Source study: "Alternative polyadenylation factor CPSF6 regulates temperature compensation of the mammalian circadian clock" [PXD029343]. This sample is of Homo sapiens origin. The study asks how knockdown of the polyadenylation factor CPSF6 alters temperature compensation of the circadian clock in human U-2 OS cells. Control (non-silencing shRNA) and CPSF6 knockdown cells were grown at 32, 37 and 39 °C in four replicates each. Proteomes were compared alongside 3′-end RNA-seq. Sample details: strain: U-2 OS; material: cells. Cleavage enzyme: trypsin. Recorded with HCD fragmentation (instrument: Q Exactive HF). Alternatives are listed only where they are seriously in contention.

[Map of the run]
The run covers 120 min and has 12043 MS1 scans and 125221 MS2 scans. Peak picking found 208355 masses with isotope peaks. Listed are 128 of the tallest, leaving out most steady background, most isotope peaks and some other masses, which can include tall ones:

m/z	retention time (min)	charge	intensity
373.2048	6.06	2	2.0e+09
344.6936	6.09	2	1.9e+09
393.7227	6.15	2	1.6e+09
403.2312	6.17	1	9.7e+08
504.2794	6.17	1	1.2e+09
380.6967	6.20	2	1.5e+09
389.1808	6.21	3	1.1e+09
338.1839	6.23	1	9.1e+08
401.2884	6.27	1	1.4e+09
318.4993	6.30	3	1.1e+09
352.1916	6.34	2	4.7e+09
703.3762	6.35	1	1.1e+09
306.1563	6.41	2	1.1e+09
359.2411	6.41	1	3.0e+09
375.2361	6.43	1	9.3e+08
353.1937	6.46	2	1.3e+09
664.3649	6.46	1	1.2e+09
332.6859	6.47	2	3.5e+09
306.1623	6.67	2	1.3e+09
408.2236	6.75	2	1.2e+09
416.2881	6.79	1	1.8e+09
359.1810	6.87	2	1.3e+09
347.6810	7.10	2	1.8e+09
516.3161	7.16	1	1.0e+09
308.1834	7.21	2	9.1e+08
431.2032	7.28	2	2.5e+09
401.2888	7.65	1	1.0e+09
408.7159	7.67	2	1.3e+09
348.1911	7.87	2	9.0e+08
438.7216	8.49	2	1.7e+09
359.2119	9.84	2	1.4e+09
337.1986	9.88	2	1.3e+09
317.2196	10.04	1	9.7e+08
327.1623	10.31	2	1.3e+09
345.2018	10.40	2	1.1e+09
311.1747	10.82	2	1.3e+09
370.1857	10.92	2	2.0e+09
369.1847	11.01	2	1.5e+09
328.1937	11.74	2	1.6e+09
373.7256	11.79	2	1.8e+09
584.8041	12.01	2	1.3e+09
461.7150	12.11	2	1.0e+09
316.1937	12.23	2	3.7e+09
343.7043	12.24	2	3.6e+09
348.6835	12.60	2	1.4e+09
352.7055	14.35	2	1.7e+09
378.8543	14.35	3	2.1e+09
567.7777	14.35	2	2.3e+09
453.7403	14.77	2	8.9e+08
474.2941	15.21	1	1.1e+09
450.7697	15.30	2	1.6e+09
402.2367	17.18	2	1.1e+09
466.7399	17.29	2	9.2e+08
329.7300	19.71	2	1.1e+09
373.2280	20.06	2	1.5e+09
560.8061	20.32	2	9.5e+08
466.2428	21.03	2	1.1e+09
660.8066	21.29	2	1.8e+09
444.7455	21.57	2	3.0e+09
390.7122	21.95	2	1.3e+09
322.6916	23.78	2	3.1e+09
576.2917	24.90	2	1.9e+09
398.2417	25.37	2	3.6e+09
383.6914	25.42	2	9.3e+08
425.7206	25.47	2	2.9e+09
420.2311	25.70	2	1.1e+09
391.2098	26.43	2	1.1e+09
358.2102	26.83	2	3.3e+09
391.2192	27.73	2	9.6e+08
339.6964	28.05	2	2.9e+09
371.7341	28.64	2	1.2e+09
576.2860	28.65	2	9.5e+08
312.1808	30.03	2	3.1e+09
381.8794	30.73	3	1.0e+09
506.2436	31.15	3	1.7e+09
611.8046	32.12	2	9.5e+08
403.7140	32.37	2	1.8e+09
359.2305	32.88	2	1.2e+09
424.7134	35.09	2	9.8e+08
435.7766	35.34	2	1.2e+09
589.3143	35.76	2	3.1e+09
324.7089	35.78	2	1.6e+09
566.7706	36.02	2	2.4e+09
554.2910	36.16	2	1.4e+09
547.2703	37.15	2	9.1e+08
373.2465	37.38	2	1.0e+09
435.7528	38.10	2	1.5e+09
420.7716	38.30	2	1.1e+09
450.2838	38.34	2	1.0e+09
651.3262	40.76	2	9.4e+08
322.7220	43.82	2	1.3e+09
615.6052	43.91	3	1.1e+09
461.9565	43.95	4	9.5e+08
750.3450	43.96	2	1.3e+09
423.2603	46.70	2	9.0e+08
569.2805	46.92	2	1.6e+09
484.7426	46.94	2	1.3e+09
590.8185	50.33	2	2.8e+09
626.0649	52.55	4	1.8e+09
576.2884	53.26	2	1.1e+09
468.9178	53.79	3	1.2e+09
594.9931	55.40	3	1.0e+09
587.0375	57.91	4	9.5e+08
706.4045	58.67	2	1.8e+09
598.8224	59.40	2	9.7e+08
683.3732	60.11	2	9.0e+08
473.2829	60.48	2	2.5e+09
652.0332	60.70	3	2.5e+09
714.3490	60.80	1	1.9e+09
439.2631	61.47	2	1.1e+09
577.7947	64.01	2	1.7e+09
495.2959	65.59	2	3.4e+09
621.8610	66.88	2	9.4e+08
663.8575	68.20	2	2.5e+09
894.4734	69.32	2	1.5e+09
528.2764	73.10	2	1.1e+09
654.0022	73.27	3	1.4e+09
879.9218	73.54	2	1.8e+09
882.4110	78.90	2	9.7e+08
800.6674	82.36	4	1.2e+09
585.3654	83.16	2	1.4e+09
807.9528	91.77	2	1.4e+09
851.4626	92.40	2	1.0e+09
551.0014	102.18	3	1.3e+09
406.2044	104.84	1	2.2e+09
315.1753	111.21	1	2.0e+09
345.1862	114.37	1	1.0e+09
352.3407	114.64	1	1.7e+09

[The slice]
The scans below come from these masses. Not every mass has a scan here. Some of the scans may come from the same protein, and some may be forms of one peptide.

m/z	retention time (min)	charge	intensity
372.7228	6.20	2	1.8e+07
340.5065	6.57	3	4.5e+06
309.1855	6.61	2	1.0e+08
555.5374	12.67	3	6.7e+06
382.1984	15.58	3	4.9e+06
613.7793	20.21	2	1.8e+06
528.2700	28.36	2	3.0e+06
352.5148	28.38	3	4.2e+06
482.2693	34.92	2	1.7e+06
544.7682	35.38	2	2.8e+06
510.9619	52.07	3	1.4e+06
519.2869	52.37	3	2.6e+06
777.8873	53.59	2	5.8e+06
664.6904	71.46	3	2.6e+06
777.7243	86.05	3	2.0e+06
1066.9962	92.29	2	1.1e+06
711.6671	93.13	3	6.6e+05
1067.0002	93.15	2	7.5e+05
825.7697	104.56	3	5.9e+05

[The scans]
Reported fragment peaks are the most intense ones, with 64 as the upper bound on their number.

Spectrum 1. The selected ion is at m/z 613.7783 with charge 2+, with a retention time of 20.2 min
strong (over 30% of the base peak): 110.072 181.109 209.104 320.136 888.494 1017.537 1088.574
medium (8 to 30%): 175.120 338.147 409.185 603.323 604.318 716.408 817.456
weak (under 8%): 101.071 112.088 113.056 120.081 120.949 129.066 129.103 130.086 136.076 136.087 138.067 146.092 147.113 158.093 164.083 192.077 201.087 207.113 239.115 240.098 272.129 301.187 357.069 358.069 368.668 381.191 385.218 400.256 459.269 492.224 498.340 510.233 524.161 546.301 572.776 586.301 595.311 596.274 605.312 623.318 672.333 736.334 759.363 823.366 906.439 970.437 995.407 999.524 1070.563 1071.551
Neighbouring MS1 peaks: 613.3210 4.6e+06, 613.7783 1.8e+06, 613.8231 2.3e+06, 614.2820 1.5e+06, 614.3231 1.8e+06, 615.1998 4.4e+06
Suggested sequence: QQFSPSM[Oxidation]TER
Confidence: 0.90
Assigned peaks: y1 = 175.120; imm(F) = 120.081; y6 = 736.334; y6-CH4SO = 672.333; y8 = 970.437; b2-NH3 = 240.098; y8-CH4SO = 906.439; y7 = 823.366; b2-H2O = 239.115; y6 2+ = 368.668; a1 = 101.071; y7-CH4SO = 759.363; imm(R-NH3) = 112.088; y1-NH3 = 158.093

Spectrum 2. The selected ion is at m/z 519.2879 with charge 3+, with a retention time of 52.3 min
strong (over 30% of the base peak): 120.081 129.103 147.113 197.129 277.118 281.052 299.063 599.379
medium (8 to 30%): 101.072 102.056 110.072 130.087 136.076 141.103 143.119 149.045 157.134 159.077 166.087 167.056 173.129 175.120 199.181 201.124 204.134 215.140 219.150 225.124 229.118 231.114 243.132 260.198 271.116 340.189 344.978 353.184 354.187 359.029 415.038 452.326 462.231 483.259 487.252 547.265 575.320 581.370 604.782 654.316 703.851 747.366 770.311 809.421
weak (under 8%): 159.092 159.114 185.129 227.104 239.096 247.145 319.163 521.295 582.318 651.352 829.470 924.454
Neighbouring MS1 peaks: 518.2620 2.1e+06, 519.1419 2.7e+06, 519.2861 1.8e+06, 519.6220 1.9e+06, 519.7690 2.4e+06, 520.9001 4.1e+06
Suggested sequence: KPLLEM[Oxidation]NDPELLK
Confidence: 0.90
Assigned peaks: y1 = 147.113; y1-H2O = 129.103; y5 = 599.379; y1-NH3 = 130.087; imm(E) = 102.056; b5 = 581.370; y2 = 260.198; b4 = 452.326

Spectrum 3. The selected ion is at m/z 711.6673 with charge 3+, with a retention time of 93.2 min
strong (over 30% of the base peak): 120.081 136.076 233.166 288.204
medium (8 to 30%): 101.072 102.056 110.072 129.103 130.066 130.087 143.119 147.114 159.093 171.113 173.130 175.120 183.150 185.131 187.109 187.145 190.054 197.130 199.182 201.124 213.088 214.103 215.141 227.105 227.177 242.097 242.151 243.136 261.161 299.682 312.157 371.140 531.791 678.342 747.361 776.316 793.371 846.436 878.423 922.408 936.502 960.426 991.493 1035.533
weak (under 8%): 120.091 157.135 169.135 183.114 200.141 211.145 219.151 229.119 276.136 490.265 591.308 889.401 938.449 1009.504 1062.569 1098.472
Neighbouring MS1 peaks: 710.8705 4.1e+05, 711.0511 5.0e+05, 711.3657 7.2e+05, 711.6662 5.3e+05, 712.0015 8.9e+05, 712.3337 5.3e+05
Suggested sequence: FLDPDM[Oxidation]YSLLEDSTSDLR
Confidence: 0.99
Assigned peaks: imm(F) = 120.081; imm(Y) = 136.076; y2 = 288.204; a2 = 233.166; y1 = 175.120; y7 = 793.371; imm(E) = 102.056; b2 = 261.161; y8 = 922.408; y6 = 678.342; y4 = 490.265; y5 = 591.308; b9 = 1098.472

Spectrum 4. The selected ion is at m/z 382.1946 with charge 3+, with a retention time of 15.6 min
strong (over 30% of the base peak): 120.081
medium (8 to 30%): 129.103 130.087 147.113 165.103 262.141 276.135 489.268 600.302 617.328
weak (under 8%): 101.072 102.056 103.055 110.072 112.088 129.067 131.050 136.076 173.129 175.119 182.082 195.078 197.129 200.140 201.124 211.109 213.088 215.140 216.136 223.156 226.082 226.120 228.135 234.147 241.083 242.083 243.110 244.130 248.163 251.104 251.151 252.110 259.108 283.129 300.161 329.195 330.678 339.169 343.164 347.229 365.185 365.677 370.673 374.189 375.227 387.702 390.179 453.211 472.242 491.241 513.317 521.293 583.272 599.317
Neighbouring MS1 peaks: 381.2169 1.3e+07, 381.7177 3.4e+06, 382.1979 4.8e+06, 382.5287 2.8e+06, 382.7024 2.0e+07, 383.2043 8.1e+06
Suggested sequence: QELNHQFTK
Confidence: 0.90
Assigned peaks: imm(F) = 120.081; y1-H2O = 129.103; y1 = 147.113; y1-NH3 = 130.087; imm(H) = 110.072; a1 = 101.072; y2 = 248.163; imm(E) = 102.056; b2-NH3 = 241.083; y6 2+ = 387.702; y5 2+ = 330.678

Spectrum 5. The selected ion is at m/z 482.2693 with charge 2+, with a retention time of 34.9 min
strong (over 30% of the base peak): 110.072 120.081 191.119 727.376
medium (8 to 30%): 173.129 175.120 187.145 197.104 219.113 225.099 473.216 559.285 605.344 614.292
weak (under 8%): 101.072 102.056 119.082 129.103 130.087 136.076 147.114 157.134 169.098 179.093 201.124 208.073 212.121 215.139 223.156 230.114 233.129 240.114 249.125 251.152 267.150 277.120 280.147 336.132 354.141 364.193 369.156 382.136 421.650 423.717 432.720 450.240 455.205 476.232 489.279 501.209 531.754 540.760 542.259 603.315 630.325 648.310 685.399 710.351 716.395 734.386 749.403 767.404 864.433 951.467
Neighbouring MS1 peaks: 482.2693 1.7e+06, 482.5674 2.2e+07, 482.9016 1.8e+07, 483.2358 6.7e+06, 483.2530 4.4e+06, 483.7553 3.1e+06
Suggested sequence: TILM[Oxidation]VTNR
Confidence: 0.90
Assigned peaks: y1 = 175.120; a2 = 187.145; y6 = 749.403; y6-CH4SO = 685.399; b2 = 215.139; y4 = 489.279

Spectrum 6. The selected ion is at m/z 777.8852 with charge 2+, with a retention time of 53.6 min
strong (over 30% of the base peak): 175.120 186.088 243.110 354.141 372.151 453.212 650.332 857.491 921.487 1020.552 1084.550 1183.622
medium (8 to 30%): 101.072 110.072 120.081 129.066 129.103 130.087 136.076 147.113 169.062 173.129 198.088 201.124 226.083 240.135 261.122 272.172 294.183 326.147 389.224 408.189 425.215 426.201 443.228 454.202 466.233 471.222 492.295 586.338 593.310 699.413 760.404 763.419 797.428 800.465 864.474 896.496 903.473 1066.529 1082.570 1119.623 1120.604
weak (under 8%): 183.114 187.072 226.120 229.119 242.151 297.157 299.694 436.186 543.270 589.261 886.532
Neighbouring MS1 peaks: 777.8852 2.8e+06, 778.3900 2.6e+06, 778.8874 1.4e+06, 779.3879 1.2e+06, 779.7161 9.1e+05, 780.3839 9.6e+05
Suggested sequence: EGGQVYGTLGGM[Oxidation]LTR
Confidence: 0.99
Assigned peaks: y10 = 1084.550; y10-CH4SO = 1020.552; y9 = 921.487; y9-CH4SO = 857.491; b4-H2O = 354.141; internal GGQ = 243.110; y6 = 650.332; b4 = 372.151; internal GQ = 186.088; y1 = 175.120; y11 = 1183.622; b5-H2O = 453.212; y11-CH4SO = 1119.623; imm(Y) = 136.076; b5 = 471.222; y7 = 763.419; y6-CH4SO = 586.338; imm(Q) = 101.072; a5 = 443.228; y7-CH4SO = 699.413; b2-H2O = 169.062; y9-H2O = 903.473; y5 = 593.310; b3-H2O = 226.083; y8-CH4SO = 800.465; b2 = 187.072

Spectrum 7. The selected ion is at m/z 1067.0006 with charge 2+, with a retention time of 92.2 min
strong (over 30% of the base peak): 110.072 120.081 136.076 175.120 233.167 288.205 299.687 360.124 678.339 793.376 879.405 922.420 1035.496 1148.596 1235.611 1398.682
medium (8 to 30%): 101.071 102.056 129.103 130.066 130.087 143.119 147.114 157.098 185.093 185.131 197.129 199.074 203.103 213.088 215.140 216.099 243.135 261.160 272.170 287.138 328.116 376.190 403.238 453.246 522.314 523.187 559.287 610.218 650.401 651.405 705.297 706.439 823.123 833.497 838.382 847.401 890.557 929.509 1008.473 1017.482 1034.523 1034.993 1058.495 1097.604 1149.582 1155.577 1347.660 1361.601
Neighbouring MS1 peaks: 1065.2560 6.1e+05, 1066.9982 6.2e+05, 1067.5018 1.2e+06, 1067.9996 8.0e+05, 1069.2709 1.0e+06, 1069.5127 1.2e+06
Same neutral mass as scan 3, in a different charge state. The peaks in common include that scan's b2, y1, y2, y6, y7 and y8.
Suggested sequence: FLDPDM[Oxidation]YSLLEDSTSDLR
Confidence: 0.99
Assigned peaks: y2 = 288.205; y9 = 1035.496; y8 = 922.420; y11 = 1235.611; imm(F) = 120.081; y1 = 175.120; y12 = 1398.682; y10 = 1148.596; y7 = 793.376; y6 = 678.339; y15 2+ = 879.405; a2 = 233.167; imm(Y) = 136.076; internal PDM[Oxidation] = 360.124; y15-CH4SO 2+ = 847.401; b2 = 261.160; b3 = 376.190; internal PDM[Oxidation]Y = 523.187; internal DP = 213.088; internal DPD = 328.116; internal DP-CO = 185.093; internal PDM[Oxidation]YS = 610.218; y9-H2O = 1017.482; prec-CH4SO 2+ = 1034.993; imm(E) = 102.056; internal LE = 243.135; y3 = 403.238; prec-NH3 2+ = 1058.495; internal LE-CO = 215.140

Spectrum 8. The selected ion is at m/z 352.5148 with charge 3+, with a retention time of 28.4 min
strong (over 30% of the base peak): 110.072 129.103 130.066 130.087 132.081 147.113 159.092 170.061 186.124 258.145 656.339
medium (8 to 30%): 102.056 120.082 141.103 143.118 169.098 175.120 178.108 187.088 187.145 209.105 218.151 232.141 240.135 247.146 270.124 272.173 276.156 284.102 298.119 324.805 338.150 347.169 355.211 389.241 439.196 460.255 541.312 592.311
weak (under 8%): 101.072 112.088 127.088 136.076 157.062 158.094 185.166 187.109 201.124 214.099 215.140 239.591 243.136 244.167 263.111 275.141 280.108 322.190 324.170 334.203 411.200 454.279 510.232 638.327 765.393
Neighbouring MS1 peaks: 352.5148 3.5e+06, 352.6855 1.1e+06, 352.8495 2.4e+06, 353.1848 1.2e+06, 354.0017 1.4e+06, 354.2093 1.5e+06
Suggested sequence: WNVDSVHAK
Confidence: 0.99
Assigned peaks: imm(W) = 159.092; y1 = 147.113; imm(H) = 110.072; y1-H2O = 129.103; y6 = 656.339; y1-NH3 = 130.087; y3 = 355.211; y5 = 541.312; y2 = 218.151; b2-NH3 = 284.102; internal DSVH = 439.196; y3 2+ = 178.108; y6-H2O = 638.327; y4 = 454.279; internal SVH = 324.170; y2-NH3 = 201.124

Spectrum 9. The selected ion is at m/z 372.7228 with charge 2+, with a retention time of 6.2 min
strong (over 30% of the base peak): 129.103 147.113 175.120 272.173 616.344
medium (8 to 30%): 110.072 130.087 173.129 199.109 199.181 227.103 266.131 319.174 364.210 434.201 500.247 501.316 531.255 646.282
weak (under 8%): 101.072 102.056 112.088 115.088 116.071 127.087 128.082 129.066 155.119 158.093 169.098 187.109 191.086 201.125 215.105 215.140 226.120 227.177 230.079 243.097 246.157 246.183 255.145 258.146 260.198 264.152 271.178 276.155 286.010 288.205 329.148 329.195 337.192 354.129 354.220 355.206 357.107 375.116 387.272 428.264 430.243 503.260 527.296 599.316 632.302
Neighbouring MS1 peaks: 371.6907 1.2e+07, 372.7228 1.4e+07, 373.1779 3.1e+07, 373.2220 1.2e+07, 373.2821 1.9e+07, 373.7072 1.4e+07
Suggested sequence: KAAGAGAAK
Confidence: 0.25
Not ruled out: KAAAAAGGK [0.15]; KELGAAR [0.15]
Assigned peaks, taking the likeliest candidate: y8 = 616.344; y1 = 147.113; y1-H2O = 129.103; y1-NH3 = 130.087; prec-NH3 2+ = 364.210; b7 = 527.296; b7-H2O 2+ = 255.145; b3 = 271.178; b7 2+ = 264.152; y8-NH3 = 599.316; y2-NH3 = 201.125

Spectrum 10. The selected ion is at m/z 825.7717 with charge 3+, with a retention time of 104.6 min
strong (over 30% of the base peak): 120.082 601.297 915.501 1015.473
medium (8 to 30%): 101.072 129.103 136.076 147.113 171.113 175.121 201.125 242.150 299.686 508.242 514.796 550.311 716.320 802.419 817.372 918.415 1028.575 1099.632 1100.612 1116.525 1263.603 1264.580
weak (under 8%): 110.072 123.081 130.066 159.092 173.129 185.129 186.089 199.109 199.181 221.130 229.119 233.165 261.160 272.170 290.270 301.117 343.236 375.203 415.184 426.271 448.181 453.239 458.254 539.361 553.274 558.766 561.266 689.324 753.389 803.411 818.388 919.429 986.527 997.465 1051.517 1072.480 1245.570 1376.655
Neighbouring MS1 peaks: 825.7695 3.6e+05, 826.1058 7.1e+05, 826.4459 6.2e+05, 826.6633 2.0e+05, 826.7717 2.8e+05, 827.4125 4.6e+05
Suggested sequence: IDQGFLGAIIALFTPTTDPEAER
Confidence: 0.99
Assigned peaks: y9 = 1015.473; y5 = 601.297; imm(F) = 120.082; b9 = 915.501; y10 = 1116.525; y9 2+ = 508.242; y11 = 1263.603; b8 = 802.419; b11 = 1099.632; y1 = 175.121; y8 = 918.415; y7 = 817.372; a2 = 201.125; internal LG = 171.113; imm(Q) = 101.072; internal LGA = 242.150; y6 = 716.320; b10 = 1028.575; y11-H2O = 1245.570; internal FL = 261.160; internal TP = 199.109; internal PTTD = 415.184; y3 = 375.203; internal FL-CO = 233.165; internal AI = 185.129; y12 = 1376.655; y10 2+ = 558.766; b2 = 229.119; y9-H2O = 997.465; internal QG = 186.089; internal DQG = 301.117; b5 = 561.266

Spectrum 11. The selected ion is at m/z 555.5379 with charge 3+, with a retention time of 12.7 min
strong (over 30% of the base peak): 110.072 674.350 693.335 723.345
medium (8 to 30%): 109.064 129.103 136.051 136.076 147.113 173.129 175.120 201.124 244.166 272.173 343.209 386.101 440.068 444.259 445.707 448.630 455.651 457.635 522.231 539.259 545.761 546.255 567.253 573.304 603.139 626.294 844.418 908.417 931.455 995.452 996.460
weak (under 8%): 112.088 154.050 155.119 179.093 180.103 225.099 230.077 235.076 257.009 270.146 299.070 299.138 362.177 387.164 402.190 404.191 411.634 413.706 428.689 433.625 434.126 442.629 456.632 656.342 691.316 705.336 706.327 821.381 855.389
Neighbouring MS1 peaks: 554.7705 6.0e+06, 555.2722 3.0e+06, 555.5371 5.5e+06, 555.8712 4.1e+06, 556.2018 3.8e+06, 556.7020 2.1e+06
Suggested sequence: DRDYSDHPSGGSYR plus an iron(III) ion in place of three protons (+52.911 Da), site not determined
Confidence: 0.40
Assigned peaks: y7 = 723.345; imm(H) = 110.072; y1 = 175.120; y5-NH3 = 522.231; y5 = 539.259; imm(Y) = 136.076; b4 = 603.139; y6 = 626.294; imm(R-NH3) = 112.088; y7-H2O = 705.336; y7 2+ = 362.177; internal PSGG = 299.138

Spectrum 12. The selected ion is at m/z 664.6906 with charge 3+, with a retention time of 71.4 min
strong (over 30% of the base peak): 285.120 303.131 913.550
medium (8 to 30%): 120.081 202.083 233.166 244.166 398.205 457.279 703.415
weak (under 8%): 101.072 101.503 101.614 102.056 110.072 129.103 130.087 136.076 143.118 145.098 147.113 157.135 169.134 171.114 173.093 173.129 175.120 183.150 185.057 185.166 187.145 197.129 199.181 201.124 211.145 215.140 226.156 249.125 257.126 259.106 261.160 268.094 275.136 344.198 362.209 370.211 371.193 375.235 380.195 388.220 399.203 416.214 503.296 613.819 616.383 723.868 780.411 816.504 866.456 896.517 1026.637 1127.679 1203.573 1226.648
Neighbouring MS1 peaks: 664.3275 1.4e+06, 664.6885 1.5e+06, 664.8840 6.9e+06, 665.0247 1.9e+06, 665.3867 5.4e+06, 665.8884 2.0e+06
Suggested sequence: LFTAIGYSESTHNLTLPK
Confidence: 0.90
Assigned peaks: imm(F) = 120.081; y2 = 244.166; a2 = 233.166; imm(Y) = 136.076; y1-H2O = 129.103; b2 = 261.160; y13 2+ = 723.868; y1 = 147.113; b3-H2O = 344.198; imm(H) = 110.072; b3 = 362.209; y2-H2O = 226.156; y14 2+ = 780.411; y11 2+ = 613.819; y11 = 1226.648; imm(E) = 102.056; y16 2+ = 866.456; y1-NH3 = 130.087
Likely interfering peptide: SNTLPISLQSIR (2+), giving y1 = 175.120; b2 = 202.083; b3 = 303.131; y3 = 375.235; b4 = 416.214; y4 = 503.296; y5 = 616.383; y6 = 703.415; y8 = 913.550; y9 = 1026.637; y10 = 1127.679

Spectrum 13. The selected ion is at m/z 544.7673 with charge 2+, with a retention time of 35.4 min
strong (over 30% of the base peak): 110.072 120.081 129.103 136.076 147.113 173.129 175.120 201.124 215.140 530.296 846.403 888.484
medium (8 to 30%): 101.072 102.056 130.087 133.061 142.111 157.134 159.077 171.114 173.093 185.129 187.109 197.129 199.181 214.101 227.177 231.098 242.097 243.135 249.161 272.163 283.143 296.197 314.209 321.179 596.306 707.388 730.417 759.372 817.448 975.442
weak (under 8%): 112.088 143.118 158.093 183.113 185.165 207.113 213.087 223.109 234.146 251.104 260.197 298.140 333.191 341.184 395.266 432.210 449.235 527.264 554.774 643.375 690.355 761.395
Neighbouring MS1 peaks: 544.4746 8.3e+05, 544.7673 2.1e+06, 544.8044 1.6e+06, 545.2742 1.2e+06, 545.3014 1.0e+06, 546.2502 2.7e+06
Suggested sequence: LESYFQSSK
Confidence: 0.99
Assigned peaks: imm(Y) = 136.076; a2 = 215.140; y7 = 846.403; y1-H2O = 129.103; imm(F) = 120.081; y1 = 147.113; b2 = 243.135; y1-NH3 = 130.087; y5 = 596.306; imm(E) = 102.056; imm(Q) = 101.072; y3 = 321.179; y6 = 759.372; y8 = 975.442; y4 = 449.235; y2 = 234.146; y4-NH3 = 432.210

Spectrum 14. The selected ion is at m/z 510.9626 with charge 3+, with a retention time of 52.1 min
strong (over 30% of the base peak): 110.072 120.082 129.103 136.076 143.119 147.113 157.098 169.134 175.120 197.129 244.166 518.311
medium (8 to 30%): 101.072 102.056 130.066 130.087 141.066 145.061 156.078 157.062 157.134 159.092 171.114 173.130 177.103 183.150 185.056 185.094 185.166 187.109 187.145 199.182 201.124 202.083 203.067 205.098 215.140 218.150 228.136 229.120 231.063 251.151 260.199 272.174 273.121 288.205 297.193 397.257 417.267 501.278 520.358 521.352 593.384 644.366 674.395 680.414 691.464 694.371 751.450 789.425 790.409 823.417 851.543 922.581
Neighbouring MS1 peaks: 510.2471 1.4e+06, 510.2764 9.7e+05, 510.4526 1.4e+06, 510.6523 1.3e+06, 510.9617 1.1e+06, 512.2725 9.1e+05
Suggested sequence: SPPVLGSAAASPVHLK
Confidence: 0.90
Assigned peaks: imm(H) = 110.072; y1-H2O = 129.103; y1 = 147.113; a2 = 157.098; y1-NH3 = 130.087; y5 = 593.384; b2 = 185.094; y2 = 260.199; y7 = 751.450; y6 = 680.414; y3 = 397.257; y5 2+ = 297.193

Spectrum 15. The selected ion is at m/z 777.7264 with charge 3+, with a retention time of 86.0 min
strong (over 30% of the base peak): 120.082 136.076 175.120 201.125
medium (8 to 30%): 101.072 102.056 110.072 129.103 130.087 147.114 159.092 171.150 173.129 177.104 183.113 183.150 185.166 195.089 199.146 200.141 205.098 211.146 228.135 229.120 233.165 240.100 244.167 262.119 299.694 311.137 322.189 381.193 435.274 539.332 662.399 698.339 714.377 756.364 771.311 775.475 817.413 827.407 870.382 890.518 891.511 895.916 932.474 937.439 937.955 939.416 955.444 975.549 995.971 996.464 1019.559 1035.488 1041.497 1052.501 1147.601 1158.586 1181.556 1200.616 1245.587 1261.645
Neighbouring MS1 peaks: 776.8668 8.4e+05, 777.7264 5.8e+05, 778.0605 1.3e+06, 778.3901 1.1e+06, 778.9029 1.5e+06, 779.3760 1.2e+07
Suggested sequence: GHLDSM[Oxidation]NVSLNQEDLNLLFR
Confidence: 0.99
Assigned peaks: imm(F) = 120.082; y1 = 175.120; y7 = 890.518; y8 = 1019.559; imm(H) = 110.072; b8 = 870.382; imm(Q) = 101.072; b10-H2O = 1052.501; y10 = 1261.645; imm(E) = 102.056; b7 = 771.311; b9-H2O = 939.416; y9 = 1147.601; b2 = 195.089; y5 = 662.399; y6 = 775.475; y3 = 435.274; y2 = 322.189

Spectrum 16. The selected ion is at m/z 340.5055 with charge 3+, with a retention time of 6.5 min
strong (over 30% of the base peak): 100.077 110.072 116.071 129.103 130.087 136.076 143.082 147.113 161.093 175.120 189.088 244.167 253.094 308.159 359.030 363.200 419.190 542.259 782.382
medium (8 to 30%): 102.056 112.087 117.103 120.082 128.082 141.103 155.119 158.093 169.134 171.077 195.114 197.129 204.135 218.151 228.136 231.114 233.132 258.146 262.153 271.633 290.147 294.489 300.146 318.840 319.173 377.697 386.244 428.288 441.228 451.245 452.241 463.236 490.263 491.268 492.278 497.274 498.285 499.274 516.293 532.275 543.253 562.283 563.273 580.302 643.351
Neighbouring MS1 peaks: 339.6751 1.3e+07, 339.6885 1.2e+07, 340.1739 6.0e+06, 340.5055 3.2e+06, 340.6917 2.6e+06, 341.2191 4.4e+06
Suggested sequence: unassigned

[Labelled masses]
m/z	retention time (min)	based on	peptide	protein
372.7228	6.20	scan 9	KAAGAGAAK (only a guess)	-
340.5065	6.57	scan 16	unknown	-
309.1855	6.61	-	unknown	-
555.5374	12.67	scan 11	DRDYSDHPSGGSYR with an iron(III) ion in place of three protons (+52.911 Da) (unlocalised) (only a guess)	RBMX (or a close relative), if the peptide is right
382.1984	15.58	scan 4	QELNHQFTK	DTX3L
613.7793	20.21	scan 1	QQFSPSM[Oxidation]TER	DTX3L
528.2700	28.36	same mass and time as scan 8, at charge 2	WNVDSVHAK	PARVA
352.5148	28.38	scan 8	WNVDSVHAK	PARVA
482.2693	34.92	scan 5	TILM[Oxidation]VTNR	VPS13C
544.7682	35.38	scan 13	LESYFQSSK	DTX3L
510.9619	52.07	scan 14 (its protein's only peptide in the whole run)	SPPVLGSAAASPVHLK	BCL9 (rests on one peptide)
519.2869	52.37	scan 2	KPLLEM[Oxidation]NDPELLK	GFM2
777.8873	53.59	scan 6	EGGQVYGTLGGM[Oxidation]LTR	PSMB9
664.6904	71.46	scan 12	LFTAIGYSESTHNLTLPK	VPS13C
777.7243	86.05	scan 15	GHLDSM[Oxidation]NVSLNQEDLNLLFR	VPS13C
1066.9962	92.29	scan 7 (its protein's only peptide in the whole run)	FLDPDM[Oxidation]YSLLEDSTSDLR	GPN3 (rests on one peptide)
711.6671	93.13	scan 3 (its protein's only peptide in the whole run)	FLDPDM[Oxidation]YSLLEDSTSDLR	GPN3 (rests on one peptide)
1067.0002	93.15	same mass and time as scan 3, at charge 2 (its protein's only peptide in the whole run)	FLDPDM[Oxidation]YSLLEDSTSDLR	GPN3 (rests on one peptide)
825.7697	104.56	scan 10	IDQGFLGAIIALFTPTTDPEAER	VPS13C

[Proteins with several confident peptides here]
- Scans 1, 4 and 13: 3 peptides of E3 ubiquitin-protein ligase DTX3L (DTX3L, Q8TDB6). These scans cover residues 26-34, 199-208 and 323-331 of its 740 residues.
- Scans 5, 10, 12 and 15: 4 peptides of Intermembrane lipid transfer protein VPS13C (VPS13C, Q709C8). These scans cover residues 508-525, 1346-1365, 3272-3294 and 3644-3651 of its 3753 residues.